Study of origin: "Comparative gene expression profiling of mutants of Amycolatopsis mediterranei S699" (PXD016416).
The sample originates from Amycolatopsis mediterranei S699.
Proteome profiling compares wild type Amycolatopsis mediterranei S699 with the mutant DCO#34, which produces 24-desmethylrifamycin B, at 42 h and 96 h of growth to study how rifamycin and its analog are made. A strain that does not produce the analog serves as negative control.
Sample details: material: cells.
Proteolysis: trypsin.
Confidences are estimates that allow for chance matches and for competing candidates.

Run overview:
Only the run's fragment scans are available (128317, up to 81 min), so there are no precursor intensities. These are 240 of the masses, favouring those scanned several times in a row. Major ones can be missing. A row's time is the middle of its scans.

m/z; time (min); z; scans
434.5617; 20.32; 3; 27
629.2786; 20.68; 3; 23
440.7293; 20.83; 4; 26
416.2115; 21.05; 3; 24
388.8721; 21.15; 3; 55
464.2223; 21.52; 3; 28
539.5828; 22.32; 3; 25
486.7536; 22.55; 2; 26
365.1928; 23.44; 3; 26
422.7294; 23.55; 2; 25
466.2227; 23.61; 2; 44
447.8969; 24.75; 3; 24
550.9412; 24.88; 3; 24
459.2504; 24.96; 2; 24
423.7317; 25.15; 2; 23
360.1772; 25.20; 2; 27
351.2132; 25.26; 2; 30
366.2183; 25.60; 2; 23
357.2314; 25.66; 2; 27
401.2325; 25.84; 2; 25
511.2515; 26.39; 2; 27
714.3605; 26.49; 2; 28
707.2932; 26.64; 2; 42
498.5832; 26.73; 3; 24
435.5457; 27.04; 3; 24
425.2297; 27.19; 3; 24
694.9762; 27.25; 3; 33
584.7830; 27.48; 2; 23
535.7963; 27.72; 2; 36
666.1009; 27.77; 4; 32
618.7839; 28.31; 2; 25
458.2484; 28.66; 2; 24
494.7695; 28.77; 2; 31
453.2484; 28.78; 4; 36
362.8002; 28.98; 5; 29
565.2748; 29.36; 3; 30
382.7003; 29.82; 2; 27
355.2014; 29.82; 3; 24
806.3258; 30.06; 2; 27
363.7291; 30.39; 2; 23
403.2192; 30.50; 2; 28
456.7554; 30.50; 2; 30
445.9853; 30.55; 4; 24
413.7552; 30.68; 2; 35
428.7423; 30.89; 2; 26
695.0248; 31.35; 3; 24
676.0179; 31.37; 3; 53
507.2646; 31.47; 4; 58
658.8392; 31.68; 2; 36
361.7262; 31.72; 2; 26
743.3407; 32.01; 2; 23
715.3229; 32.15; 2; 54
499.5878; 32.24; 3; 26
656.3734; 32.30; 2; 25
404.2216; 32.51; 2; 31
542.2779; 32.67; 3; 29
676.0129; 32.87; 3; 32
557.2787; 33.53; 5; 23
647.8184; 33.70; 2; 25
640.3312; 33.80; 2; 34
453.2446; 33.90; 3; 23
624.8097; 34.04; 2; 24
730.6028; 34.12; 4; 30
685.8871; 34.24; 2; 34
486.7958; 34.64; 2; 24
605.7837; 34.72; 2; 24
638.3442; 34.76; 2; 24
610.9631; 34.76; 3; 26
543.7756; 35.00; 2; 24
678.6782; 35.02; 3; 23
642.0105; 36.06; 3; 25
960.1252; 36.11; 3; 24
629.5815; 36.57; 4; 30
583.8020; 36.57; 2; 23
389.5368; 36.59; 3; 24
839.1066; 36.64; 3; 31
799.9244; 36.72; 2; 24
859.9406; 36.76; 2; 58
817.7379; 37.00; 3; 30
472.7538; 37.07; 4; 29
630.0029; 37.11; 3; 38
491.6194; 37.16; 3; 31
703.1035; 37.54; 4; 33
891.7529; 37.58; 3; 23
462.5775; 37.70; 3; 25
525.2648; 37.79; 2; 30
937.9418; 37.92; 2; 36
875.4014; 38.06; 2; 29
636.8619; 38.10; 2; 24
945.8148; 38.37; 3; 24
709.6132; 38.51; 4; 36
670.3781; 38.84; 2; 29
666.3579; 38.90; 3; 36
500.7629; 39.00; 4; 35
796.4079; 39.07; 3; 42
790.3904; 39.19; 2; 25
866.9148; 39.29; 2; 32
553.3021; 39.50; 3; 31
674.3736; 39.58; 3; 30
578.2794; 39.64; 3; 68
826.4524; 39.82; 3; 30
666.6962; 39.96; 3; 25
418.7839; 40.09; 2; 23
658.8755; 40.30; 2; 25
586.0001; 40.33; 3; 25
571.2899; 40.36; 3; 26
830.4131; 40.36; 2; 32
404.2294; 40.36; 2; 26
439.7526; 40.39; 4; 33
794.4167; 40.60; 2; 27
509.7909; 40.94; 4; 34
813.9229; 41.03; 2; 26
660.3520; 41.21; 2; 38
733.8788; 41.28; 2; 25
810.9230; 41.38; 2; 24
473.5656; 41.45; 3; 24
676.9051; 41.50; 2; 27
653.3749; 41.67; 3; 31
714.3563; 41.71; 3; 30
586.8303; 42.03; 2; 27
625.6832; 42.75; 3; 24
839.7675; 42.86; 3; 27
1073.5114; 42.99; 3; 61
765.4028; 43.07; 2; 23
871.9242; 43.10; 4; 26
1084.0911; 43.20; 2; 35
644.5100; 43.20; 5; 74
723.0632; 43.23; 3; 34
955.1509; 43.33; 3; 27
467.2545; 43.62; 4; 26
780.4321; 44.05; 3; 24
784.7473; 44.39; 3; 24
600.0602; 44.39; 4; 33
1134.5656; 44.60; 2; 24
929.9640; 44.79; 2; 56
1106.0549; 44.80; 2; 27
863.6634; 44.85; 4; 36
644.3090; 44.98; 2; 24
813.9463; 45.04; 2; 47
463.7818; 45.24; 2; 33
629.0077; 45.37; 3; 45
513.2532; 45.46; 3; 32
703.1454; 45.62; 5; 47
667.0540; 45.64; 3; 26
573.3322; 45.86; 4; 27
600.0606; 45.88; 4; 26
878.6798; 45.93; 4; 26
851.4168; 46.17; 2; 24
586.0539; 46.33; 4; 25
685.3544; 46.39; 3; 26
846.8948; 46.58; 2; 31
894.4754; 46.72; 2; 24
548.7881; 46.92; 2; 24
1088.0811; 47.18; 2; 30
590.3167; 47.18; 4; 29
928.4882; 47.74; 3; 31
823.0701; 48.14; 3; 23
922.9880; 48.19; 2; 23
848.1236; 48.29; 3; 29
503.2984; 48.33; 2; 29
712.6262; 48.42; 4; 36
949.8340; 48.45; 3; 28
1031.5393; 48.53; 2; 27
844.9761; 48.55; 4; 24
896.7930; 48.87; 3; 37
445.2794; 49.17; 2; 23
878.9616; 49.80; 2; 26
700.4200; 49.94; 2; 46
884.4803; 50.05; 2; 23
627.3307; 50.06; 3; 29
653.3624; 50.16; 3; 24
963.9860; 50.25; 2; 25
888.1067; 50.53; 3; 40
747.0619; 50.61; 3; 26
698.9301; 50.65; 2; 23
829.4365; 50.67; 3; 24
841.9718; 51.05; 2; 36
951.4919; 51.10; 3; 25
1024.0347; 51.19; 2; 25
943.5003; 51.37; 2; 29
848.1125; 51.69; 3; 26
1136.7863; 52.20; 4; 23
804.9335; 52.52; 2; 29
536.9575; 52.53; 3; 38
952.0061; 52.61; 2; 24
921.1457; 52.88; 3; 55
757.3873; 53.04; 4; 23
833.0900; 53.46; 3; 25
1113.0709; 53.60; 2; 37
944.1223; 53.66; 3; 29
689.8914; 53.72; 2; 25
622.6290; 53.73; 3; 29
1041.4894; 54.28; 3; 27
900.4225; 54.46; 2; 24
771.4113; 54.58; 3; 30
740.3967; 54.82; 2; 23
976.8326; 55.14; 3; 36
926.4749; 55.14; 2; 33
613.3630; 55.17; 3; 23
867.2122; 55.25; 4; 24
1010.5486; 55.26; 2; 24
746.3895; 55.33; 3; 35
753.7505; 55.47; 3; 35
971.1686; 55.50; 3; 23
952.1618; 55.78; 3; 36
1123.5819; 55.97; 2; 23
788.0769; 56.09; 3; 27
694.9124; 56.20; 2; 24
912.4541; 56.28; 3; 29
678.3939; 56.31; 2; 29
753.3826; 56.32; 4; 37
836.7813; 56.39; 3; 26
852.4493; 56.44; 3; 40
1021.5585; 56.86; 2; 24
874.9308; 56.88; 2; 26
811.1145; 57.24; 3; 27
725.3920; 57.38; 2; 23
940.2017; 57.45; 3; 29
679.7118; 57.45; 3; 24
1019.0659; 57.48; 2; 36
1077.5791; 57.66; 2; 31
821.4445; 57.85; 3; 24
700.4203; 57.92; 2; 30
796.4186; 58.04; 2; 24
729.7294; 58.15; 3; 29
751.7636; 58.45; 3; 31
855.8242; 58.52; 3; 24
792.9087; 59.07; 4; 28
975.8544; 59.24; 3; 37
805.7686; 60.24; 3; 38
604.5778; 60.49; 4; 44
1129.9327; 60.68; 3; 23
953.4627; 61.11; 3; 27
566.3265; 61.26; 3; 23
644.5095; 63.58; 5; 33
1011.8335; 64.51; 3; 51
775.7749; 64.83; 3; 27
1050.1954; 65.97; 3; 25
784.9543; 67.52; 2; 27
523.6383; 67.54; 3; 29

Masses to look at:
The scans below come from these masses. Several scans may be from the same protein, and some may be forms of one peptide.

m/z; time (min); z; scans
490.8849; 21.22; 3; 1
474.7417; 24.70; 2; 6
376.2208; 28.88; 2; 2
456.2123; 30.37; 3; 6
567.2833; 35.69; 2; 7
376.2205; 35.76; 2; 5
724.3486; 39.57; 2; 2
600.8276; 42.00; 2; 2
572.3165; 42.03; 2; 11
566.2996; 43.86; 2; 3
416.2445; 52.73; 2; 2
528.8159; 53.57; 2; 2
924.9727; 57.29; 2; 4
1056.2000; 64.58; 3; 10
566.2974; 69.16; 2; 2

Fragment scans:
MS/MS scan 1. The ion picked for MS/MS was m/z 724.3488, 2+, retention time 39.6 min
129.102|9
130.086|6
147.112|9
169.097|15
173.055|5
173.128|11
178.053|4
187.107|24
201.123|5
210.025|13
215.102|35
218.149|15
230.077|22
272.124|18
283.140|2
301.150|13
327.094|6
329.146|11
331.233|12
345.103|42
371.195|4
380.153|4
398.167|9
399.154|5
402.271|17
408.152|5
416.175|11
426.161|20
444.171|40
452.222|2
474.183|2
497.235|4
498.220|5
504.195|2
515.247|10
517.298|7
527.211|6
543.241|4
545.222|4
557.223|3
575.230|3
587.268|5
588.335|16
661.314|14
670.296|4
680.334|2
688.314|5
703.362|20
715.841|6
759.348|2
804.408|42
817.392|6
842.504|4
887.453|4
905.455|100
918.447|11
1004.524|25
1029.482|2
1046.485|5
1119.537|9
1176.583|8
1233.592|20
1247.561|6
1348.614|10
Annotation: 147.112 -> y1 | 218.149 -> y2 | 331.233 -> y3 | 402.271 -> y4 | 517.298 -> y5 | 588.335 -> y6 | 703.362 -> y7 | 804.408 -> y8 | 905.455 -> y9 | 1004.524 -> y10 | 1233.592 -> y13 | 1348.614 -> y14 | 215.102 -> b2 | 272.124 -> b3 | 329.146 -> b4 | 444.171 -> b5 | 543.241 -> b6 | 129.102 -> y1-H2O | 130.086 -> y1-NH3 | 201.123 -> y2-NH3 | 887.453 -> y9-H2O | 426.161 -> b5-H2O | 187.107 -> a2 | 301.150 -> a4 | 416.175 -> a5 | 515.247 -> a6 | 715.841 -> precursor-NH3(2+) | 173.055 -> internal DG | 230.077 -> internal DGG | 345.103 -> internal DGGD
Proposed sequence: VDGGDVTTDADALAK (confidence 0.99)
From: Large ribosomal subunit protein bL21 (rplU, A0A9R0P2X2)

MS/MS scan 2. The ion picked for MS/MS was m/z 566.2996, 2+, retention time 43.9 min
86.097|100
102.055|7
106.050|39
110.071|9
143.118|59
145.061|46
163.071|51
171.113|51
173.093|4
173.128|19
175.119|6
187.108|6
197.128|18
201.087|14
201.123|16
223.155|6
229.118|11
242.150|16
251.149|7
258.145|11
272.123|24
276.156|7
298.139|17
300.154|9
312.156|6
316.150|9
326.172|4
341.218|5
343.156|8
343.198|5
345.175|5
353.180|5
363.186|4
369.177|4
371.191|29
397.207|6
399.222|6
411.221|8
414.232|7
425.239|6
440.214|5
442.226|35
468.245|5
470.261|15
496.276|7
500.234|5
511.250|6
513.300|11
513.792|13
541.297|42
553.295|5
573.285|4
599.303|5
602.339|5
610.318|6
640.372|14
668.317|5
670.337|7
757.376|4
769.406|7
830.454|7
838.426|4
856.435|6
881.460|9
Annotation: 106.050 -> y1 | 163.071 -> y2 | 276.156 -> y3 | 363.186 -> y4 | 171.113 -> b2 | 242.150 -> b3 | 371.191 -> b4 | 442.226 -> b5 | 541.297 -> b6 | 640.372 -> b7 | 769.406 -> b8 | 856.435 -> b9 | 145.061 -> y2-H2O | 258.145 -> y3-H2O | 345.175 -> y4-H2O | 573.285 -> y6-H2O | 353.180 -> b4-H2O | 838.426 -> b9-H2O | 143.118 -> a2 | 343.198 -> a4 | 414.232 -> a5 | 513.300 -> a6 | 173.093 -> internal AE-CO | 173.128 -> internal SI-CO | 201.087 -> internal AE | 201.123 -> internal SI | 229.118 -> internal VE | 272.123 -> internal AEA | 298.139 -> internal VES-H2O | 300.154 -> internal VAE | 316.150 -> internal VES | 399.222 -> internal EAVV | 86.097 -> imm L/I | 102.055 -> imm E
Proposed sequence: AVAEAVVESIGS (confidence 0.99)
From: Transcriptional regulatory protein PdtaR (RAM_31510, A0A9R0P1X4)

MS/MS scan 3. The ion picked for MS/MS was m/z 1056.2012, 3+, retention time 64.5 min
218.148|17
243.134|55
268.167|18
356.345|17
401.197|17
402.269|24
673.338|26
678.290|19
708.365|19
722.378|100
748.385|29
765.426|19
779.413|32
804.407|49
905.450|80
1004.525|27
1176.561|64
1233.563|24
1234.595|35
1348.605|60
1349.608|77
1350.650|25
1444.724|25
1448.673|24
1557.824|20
Relative to scan 1, this peptide measures about 1718.90 Da heavier. Shared peaks include scan 1's y2, y4, y8, y9, y10 and y14.
Annotation: 218.148 -> y2 | 402.269 -> y4 | 804.407 -> y8 | 905.450 -> y9 | 1004.525 -> y10 | 1176.561 -> y12 | 1348.605 -> y14 | 243.134 -> b2 | 722.378 -> b14(2+) | 1349.608 -> y14 M+1
Proposed sequence: LEGEPGTEHILPAVLYVDGGDVTTDADALAK (confidence 0.90)
From: Large ribosomal subunit protein bL21 (rplU, A0A9R0P2X2)

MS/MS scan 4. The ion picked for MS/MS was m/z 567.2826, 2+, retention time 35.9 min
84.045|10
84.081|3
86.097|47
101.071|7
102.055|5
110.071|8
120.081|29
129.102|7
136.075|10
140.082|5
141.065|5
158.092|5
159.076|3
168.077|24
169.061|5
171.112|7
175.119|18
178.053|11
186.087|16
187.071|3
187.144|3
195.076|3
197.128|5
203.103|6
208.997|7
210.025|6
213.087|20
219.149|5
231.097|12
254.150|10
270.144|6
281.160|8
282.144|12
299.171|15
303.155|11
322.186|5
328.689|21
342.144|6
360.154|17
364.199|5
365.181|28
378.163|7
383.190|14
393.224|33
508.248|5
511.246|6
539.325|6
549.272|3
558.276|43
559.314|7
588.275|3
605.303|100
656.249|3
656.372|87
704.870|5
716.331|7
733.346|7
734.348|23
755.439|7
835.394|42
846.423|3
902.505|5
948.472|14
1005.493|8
Annotation: 175.119 -> y1 | 322.186 -> y2 | 393.224 -> y3 | 508.248 -> y4 | 605.303 -> y5 | 303.155 -> y5(2+) | 734.348 -> y6 | 835.394 -> y7 | 948.472 -> y8 | 1005.493 -> y9 | 186.087 -> b2 | 299.171 -> b3 | 588.275 -> y5-NH3 | 716.331 -> y6-H2O | 168.077 -> b2-H2O | 169.061 -> b2-NH3 | 281.160 -> b3-H2O | 282.144 -> b3-NH3 | 383.190 -> b4-NH3 | 511.246 -> b5-H2O | 101.071 -> a1 | 158.092 -> a2 | 558.276 -> precursor-H2O(2+) | 159.076 -> internal DA-CO | 171.112 -> internal GL | 187.071 -> internal DA | 213.087 -> internal PD | 84.045 -> imm E-H2O | 86.097 -> imm L/I | 102.055 -> imm E | 120.081 -> imm F
Proposed sequence: QGLTEPDAFR (confidence 0.99)
From: Transcriptional regulatory protein PdtaR (RAM_31510, A0A9R0P1X4)
Likely co-fragmented peptide: ETFVPPTSVR [z=2] - 231.097 -> b2 | 378.163 -> b3 | 656.372 -> y6 | 755.439 -> y7 | 902.505 -> y8

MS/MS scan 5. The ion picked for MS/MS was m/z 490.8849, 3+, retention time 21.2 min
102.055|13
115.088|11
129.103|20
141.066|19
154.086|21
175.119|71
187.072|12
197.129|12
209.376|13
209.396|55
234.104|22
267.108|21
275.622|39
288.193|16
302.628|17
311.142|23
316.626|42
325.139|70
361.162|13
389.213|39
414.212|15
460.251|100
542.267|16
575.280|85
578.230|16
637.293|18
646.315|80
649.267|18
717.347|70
Annotation: no assignments
Proposed sequence: no peptide assigned

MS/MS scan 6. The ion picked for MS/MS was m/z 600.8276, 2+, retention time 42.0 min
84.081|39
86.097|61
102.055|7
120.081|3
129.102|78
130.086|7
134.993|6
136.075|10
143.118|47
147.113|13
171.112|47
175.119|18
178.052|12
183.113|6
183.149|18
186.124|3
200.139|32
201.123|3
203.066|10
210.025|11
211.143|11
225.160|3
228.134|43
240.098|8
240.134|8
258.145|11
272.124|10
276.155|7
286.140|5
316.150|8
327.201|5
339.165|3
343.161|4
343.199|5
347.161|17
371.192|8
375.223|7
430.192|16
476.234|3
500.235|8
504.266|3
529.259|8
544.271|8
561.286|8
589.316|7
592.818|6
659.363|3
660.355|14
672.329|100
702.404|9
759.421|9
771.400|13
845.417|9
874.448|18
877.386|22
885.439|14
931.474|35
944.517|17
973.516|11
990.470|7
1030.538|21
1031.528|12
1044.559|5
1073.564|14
Annotation: 147.113 -> y1 | 276.155 -> y2 | 375.223 -> y3 | 561.286 -> y4 | 660.355 -> y5 | 759.421 -> y6 | 874.448 -> y7 | 931.474 -> y8 | 1030.538 -> y9 | 171.112 -> b2 | 327.201 -> b4 | 129.102 -> y1-H2O | 130.086 -> y1-NH3 | 258.145 -> y2-H2O | 143.118 -> a2 | 228.134 -> internal AVG | 272.124 -> internal VGD | 343.161 -> internal AVGD | 371.192 -> internal VGDV | 500.235 -> internal DVVE[Carbamidomethyl] | 84.081 -> imm K-NH3 | 102.055 -> imm E
Proposed sequence: VAVGDVVE[Carbamidomethyl]VEK (confidence 0.75); alternatively something unlisted (confidence 0.25)
From: Large ribosomal subunit protein bL21 (rplU, A0A9R0P2X2), if the peptide is right

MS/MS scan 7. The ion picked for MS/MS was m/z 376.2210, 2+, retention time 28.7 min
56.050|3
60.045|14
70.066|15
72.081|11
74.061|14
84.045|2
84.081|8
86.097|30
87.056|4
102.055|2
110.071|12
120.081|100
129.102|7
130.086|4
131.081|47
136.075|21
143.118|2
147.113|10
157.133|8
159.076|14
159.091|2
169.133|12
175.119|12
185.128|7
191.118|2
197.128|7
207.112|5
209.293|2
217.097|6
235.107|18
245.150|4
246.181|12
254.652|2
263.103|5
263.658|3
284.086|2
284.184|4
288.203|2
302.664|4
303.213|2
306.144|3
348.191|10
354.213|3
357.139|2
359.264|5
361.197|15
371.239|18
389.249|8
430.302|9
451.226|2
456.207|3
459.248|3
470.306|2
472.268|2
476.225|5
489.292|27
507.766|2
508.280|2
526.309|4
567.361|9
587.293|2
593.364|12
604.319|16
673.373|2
Annotation: 147.113 -> y1 | 246.181 -> y2 | 359.264 -> y3 | 430.302 -> y4 | 593.364 -> y5 | 159.076 -> b2 | 129.102 -> y1-H2O | 130.086 -> y1-NH3 | 60.045 -> a1 | 131.081 -> a2 | 306.144 -> internal AYA | 348.191 -> internal YAI | 72.081 -> imm V | 84.081 -> imm K-NH3 | 86.097 -> imm L/I | 136.075 -> imm Y
Proposed sequence: SAYAIVK (confidence 0.99)
From: Large ribosomal subunit protein bL21 (rplU, A0A9R0P2X2)

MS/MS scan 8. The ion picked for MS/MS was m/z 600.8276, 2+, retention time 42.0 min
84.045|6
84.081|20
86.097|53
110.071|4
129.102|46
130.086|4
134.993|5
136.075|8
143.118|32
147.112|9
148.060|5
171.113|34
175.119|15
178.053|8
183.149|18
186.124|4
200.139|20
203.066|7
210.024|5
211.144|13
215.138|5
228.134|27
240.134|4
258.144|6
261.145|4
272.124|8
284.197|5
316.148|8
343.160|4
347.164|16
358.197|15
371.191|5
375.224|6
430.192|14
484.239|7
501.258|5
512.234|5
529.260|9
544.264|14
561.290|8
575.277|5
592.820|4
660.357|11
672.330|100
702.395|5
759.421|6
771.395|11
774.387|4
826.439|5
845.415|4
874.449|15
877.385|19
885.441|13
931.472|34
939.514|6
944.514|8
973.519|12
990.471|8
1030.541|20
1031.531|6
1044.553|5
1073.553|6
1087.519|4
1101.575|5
Annotation: 147.112 -> y1 | 375.224 -> y3 | 561.290 -> y4 | 660.357 -> y5 | 759.421 -> y6 | 874.449 -> y7 | 931.472 -> y8 | 1030.541 -> y9 | 1101.575 -> y10 | 171.113 -> b2 | 129.102 -> y1-H2O | 130.086 -> y1-NH3 | 258.144 -> y2-H2O | 358.197 -> y3-NH3 | 544.264 -> y4-NH3 | 143.118 -> a2 | 228.134 -> internal AVG | 272.124 -> internal VGD | 343.160 -> internal AVGD | 371.191 -> internal VGDV | 84.045 -> imm E-H2O | 84.081 -> imm K-NH3
Proposed sequence: VAVGDVVE[Carbamidomethyl]VEK (confidence 0.75); alternatively something unlisted (confidence 0.25)
From: Large ribosomal subunit protein bL21 (rplU, A0A9R0P2X2), if the peptide is right

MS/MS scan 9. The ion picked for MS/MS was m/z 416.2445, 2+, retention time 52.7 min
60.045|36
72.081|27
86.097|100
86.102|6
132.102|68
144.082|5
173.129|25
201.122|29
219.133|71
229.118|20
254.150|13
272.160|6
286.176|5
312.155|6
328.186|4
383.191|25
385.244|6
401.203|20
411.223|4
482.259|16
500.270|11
Annotation: 132.102 -> y1 | 219.133 -> y2 | 229.118 -> b2 | 328.186 -> b3 | 500.270 -> b5 | 385.244 -> y4-H2O | 411.223 -> b4-H2O | 482.259 -> b5-H2O | 201.122 -> a2 | 254.150 -> internal VTA-H2O | 272.160 -> internal VTA | 286.176 -> internal TAI | 401.203 -> internal EVTA | 60.045 -> imm S | 72.081 -> imm V | 86.097 -> imm L/I
Proposed sequence: VEVTAISL (confidence 0.99)
From: Large ribosomal subunit protein bL21 (rplU, A0A9R0P2X2)

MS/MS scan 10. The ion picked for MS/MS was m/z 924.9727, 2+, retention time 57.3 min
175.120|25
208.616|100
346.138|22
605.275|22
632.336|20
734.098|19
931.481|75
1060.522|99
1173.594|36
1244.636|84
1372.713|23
Annotation: 175.120 -> y1 | 632.336 -> y6 | 931.481 -> y9 | 1060.522 -> y10 | 1173.594 -> y11 | 1244.636 -> y12 | 1372.713 -> y13 | 346.138 -> b3-H2O
Proposed sequence: FSELQALEAEVAGLTDR (confidence 0.90)
From: Transcriptional regulatory protein PdtaR (RAM_31510, A0A9R0P1X4)

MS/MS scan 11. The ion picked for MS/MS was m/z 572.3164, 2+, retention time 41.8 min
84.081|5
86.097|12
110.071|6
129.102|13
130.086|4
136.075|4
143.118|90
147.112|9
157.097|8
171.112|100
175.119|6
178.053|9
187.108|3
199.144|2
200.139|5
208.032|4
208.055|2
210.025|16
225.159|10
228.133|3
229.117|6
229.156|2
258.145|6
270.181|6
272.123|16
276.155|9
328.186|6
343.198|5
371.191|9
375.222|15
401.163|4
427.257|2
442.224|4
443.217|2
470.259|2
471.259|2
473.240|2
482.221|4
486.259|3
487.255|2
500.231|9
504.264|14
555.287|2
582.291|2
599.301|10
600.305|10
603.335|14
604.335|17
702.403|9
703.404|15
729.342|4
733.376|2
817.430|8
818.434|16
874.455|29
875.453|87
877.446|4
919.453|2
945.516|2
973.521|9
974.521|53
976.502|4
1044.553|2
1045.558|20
Annotation: 147.112 -> y1 | 276.155 -> y2 | 375.222 -> y3 | 504.264 -> y4 | 603.335 -> y5 | 702.403 -> y6 | 817.430 -> y7 | 874.455 -> y8 | 973.521 -> y9 | 487.255 -> y9(2+) | 1044.553 -> y10 | 171.112 -> b2 | 270.181 -> b3 | 442.224 -> b5 | 129.102 -> y1-H2O | 130.086 -> y1-NH3 | 258.145 -> y2-H2O | 486.259 -> y4-H2O | 343.198 -> y6-NH3(2+) | 143.118 -> a2 | 157.097 -> internal VG | 199.144 -> internal VV | 228.133 -> internal AVG | 229.117 -> internal VE | 272.123 -> internal VGD | 328.186 -> internal VVE | 371.191 -> internal VGDV | 427.257 -> internal VVEV | 84.081 -> imm K-NH3
Proposed sequence: VAVGDVVEVEK (confidence 0.99)
From: Large ribosomal subunit protein bL21 (rplU, A0A9R0P2X2)

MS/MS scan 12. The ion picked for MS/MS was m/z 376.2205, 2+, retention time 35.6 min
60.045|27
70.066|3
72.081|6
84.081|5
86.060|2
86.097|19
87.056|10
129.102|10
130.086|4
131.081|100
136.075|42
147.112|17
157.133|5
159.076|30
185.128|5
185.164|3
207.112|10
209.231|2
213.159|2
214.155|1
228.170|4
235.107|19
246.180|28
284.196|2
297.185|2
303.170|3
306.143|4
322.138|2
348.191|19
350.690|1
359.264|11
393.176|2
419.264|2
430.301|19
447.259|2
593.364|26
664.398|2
The same precursor as scan 7, but 7 min later. The peaks in common include scan 7's b2, y1, y2, y3, y4 and y5.
Annotation: 147.112 -> y1 | 246.180 -> y2 | 359.264 -> y3 | 430.301 -> y4 | 593.364 -> y5 | 297.185 -> y5(2+) | 664.398 -> y6 | 159.076 -> b2 | 322.138 -> b3 | 393.176 -> b4 | 129.102 -> y1-H2O | 130.086 -> y1-NH3 | 228.170 -> y2-H2O | 60.045 -> a1 | 131.081 -> a2 | 157.133 -> internal AI-CO | 185.128 -> internal AI | 185.164 -> internal IV-CO | 207.112 -> internal AY-CO | 213.159 -> internal IV | 235.107 -> internal AY | 284.196 -> internal AIV | 306.143 -> internal AYA | 348.191 -> internal YAI | 447.259 -> internal YAIV | 72.081 -> imm V | 84.081 -> imm K-NH3 | 86.097 -> imm L/I | 136.075 -> imm Y
Proposed sequence: SAYAIVK (confidence 0.99)
From: Large ribosomal subunit protein bL21 (rplU, A0A9R0P2X2)

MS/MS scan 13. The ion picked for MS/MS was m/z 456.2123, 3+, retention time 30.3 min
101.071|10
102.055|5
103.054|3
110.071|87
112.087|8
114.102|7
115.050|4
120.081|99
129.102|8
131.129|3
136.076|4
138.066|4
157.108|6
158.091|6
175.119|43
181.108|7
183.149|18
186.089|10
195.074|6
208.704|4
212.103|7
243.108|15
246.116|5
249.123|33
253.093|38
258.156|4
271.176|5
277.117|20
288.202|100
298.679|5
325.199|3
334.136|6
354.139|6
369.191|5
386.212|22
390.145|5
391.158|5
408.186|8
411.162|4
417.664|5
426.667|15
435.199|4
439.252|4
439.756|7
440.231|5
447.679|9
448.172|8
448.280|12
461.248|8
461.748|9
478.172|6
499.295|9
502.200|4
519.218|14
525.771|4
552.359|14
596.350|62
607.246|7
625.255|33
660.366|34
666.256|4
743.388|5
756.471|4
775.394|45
Annotation: no assignments
Proposed sequence: no reliable match

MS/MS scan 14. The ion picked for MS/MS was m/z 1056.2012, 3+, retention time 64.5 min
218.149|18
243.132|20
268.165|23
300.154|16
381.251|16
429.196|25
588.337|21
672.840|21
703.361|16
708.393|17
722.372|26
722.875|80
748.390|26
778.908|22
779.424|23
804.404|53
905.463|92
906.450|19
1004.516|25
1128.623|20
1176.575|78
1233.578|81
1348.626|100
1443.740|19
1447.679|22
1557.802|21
The same precursor as scan 3 and at about the same time. Recurring here: that scan's b2, b14(2+), y2, y8, y9, y10 and y14.
Annotation: 218.149 -> y2 | 588.337 -> y6 | 703.361 -> y7 | 804.404 -> y8 | 905.463 -> y9 | 1004.516 -> y10 | 1233.578 -> y13 | 1348.626 -> y14 | 1447.679 -> y15 | 243.132 -> b2 | 300.154 -> b3 | 429.196 -> b4 | 1176.575 -> b11 | 672.840 -> b13(2+) | 1443.740 -> b14 | 722.372 -> b14(2+) | 778.908 -> b15(2+) | 268.165 -> internal PAV | 381.251 -> internal LPAV
Proposed sequence: LEGEPGTEHILPAVLYVDGGDVTTDADALAK (confidence 0.99)
From: Large ribosomal subunit protein bL21 (rplU, A0A9R0P2X2)

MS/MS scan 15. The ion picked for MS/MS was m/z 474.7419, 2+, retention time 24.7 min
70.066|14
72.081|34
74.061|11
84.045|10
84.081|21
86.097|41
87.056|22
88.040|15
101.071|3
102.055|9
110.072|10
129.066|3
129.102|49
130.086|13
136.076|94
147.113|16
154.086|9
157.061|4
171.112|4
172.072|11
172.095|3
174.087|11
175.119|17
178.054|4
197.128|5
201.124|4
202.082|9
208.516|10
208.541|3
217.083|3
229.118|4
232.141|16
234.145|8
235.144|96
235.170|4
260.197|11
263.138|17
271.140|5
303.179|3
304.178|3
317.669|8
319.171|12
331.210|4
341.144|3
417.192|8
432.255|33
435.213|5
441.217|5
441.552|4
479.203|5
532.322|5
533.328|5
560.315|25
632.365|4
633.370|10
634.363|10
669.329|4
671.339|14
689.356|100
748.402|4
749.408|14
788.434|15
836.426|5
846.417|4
Annotation: no assignments
Proposed sequence: unassigned

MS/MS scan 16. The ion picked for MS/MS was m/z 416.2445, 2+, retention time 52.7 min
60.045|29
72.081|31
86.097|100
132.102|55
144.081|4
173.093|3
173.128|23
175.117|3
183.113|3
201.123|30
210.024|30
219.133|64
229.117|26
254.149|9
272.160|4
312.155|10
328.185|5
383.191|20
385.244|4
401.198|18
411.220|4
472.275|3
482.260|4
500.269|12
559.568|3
Same precursor as scan 9 and at about the same time. Recurring here: that scan's b2, b3, b5, y1 and y2.
Annotation: 132.102 -> y1 | 219.133 -> y2 | 229.117 -> b2 | 328.185 -> b3 | 500.269 -> b5 | 385.244 -> y4-H2O | 411.220 -> b4-H2O | 482.260 -> b5-H2O | 201.123 -> a2 | 472.275 -> a5 | 173.093 -> internal TA | 254.149 -> internal VTA-H2O | 272.160 -> internal VTA | 401.198 -> internal EVTA | 60.045 -> imm S | 72.081 -> imm V | 86.097 -> imm L/I
Proposed sequence: VEVTAISL (confidence 0.99)
From: Large ribosomal subunit protein bL21 (rplU, A0A9R0P2X2)

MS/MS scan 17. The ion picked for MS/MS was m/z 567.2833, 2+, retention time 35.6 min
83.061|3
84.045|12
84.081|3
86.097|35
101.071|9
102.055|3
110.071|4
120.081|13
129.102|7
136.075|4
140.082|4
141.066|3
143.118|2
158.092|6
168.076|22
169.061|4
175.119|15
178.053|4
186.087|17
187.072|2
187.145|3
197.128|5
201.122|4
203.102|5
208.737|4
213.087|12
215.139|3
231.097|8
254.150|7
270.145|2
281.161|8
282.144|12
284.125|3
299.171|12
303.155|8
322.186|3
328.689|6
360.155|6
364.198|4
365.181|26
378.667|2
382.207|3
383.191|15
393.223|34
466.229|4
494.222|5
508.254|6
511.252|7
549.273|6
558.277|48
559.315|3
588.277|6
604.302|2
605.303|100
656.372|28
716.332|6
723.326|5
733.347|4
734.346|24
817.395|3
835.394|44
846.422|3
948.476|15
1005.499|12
The same precursor as scan 4 and at about the same time. The peaks in common include that scan's y3, y4, y5, y5(2+), y6, y7, y8 and y9.
Annotation: 175.119 -> y1 | 322.186 -> y2 | 393.223 -> y3 | 508.254 -> y4 | 605.303 -> y5 | 303.155 -> y5(2+) | 734.346 -> y6 | 835.394 -> y7 | 948.476 -> y8 | 1005.499 -> y9 | 186.087 -> b2 | 299.171 -> b3 | 588.277 -> y5-NH3 | 716.332 -> y6-H2O | 466.229 -> y8-NH3(2+) | 168.076 -> b2-H2O | 169.061 -> b2-NH3 | 281.161 -> b3-H2O | 282.144 -> b3-NH3 | 382.207 -> b4-H2O | 383.191 -> b4-NH3 | 511.252 -> b5-H2O | 723.326 -> b7-H2O | 101.071 -> a1 | 158.092 -> a2 | 558.277 -> precursor-H2O(2+) | 187.072 -> internal DA | 187.145 -> internal LT-CO | 197.128 -> internal LT-H2O | 203.102 -> internal TE-CO | 213.087 -> internal PD | 215.139 -> internal LT | 231.097 -> internal TE | 284.125 -> internal PDA | 84.045 -> imm E-H2O | 86.097 -> imm L/I | 102.055 -> imm E | 120.081 -> imm F
Proposed sequence: QGLTEPDAFR (confidence 0.99)
From: Transcriptional regulatory protein PdtaR (RAM_31510, A0A9R0P1X4)

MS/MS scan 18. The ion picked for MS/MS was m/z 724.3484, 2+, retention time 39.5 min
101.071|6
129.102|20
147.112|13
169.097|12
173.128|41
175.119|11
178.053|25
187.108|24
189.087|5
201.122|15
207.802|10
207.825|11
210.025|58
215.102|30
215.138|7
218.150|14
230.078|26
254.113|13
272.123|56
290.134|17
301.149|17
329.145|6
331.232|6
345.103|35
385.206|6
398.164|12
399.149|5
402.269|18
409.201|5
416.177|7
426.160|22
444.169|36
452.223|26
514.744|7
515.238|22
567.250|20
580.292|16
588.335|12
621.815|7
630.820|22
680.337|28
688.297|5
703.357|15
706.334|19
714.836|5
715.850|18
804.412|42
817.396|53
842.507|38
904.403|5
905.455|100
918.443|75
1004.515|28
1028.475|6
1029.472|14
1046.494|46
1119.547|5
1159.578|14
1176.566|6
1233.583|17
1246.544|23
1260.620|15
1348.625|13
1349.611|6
The same precursor as scan 1 and at about the same time. Recurring here: that scan's y4, y6, y7, y8, y9, y10, y13 and y14.
Annotation: 147.112 -> y1 | 218.150 -> y2 | 331.232 -> y3 | 402.269 -> y4 | 588.335 -> y6 | 703.357 -> y7 | 804.412 -> y8 | 905.455 -> y9 | 1004.515 -> y10 | 1119.547 -> y11 | 1176.566 -> y12 | 1233.583 -> y13 | 1348.625 -> y14 | 215.102 -> b2 | 272.123 -> b3 | 329.145 -> b4 | 444.169 -> b5 | 129.102 -> y1-H2O | 201.122 -> y2-NH3 | 254.113 -> b3-H2O | 426.160 -> b5-H2O | 187.108 -> a2 | 301.149 -> a4 | 416.177 -> a5 | 230.078 -> internal DGG | 345.103 -> internal DGGD
Proposed sequence: VDGGDVTTDADALAK (confidence 0.99)
From: Large ribosomal subunit protein bL21 (rplU, A0A9R0P2X2)

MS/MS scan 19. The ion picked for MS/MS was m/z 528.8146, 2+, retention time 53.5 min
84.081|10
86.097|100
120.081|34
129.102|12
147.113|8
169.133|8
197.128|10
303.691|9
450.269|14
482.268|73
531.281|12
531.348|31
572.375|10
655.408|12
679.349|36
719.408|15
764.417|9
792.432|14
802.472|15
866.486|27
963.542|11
Annotation: no assignments
Proposed sequence: none found

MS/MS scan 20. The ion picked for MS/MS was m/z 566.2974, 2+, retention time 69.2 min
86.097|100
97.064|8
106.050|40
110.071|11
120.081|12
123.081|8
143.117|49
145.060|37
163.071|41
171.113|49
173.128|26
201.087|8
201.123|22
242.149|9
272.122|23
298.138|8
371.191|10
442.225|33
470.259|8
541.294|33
The same precursor as scan 2, but 25 min later. The peaks in common include that scan's b2, b3, b4, b5, b6, y1 and y2.
Annotation: 106.050 -> y1 | 163.071 -> y2 | 171.113 -> b2 | 242.149 -> b3 | 371.191 -> b4 | 442.225 -> b5 | 541.294 -> b6 | 145.060 -> y2-H2O | 143.117 -> a2 | 173.128 -> internal SI-CO | 201.087 -> internal AE | 201.123 -> internal SI | 272.122 -> internal AEA | 86.097 -> imm L/I
Proposed sequence: AVAEAVVESIGS (confidence 0.99)
From: Transcriptional regulatory protein PdtaR (RAM_31510, A0A9R0P1X4)

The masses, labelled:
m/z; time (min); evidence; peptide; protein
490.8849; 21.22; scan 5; unknown; -
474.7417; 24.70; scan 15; unknown; -
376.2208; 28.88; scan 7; SAYAIVK; rplU
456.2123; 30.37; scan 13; unknown; -
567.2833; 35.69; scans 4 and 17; QGLTEPDAFR; Transcriptional regulatory protein PdtaR (A0A9R0P1X4)
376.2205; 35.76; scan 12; SAYAIVK; rplU
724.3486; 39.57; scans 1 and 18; VDGGDVTTDADALAK; rplU
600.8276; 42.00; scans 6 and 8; VAVGDVVE[Carbamidomethyl]VEK (uncertain); rplU, if the peptide is right
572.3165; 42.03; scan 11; VAVGDVVEVEK; rplU
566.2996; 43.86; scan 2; AVAEAVVESIGS; Transcriptional regulatory protein PdtaR (A0A9R0P1X4)
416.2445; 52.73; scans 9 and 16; VEVTAISL; rplU
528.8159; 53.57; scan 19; unknown; -
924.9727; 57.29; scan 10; FSELQALEAEVAGLTDR; Transcriptional regulatory protein PdtaR (A0A9R0P1X4)
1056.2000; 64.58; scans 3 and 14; LEGEPGTEHILPAVLYVDGGDVTTDADALAK; rplU
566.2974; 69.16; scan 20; AVAEAVVESIGS; Transcriptional regulatory protein PdtaR (A0A9R0P1X4)

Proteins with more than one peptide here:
- Scans 1, 3, 7, 9, 11, 12, 14, 16 and 18: 5 peptides of Large ribosomal subunit protein bL21 (rplU, A0A9R0P2X2). These scans cover residues 2-8, 16-57 and 97-104 of its 104 residues. Scans 6 and 8 may belong here too.
- Scans 2, 4, 10, 17 and 20: 3 peptides of Transcriptional regulatory protein PdtaR (RAM_31510, A0A9R0P1X4). These scans cover residues 135-151, 169-178 and 193-204 of its 204 residues.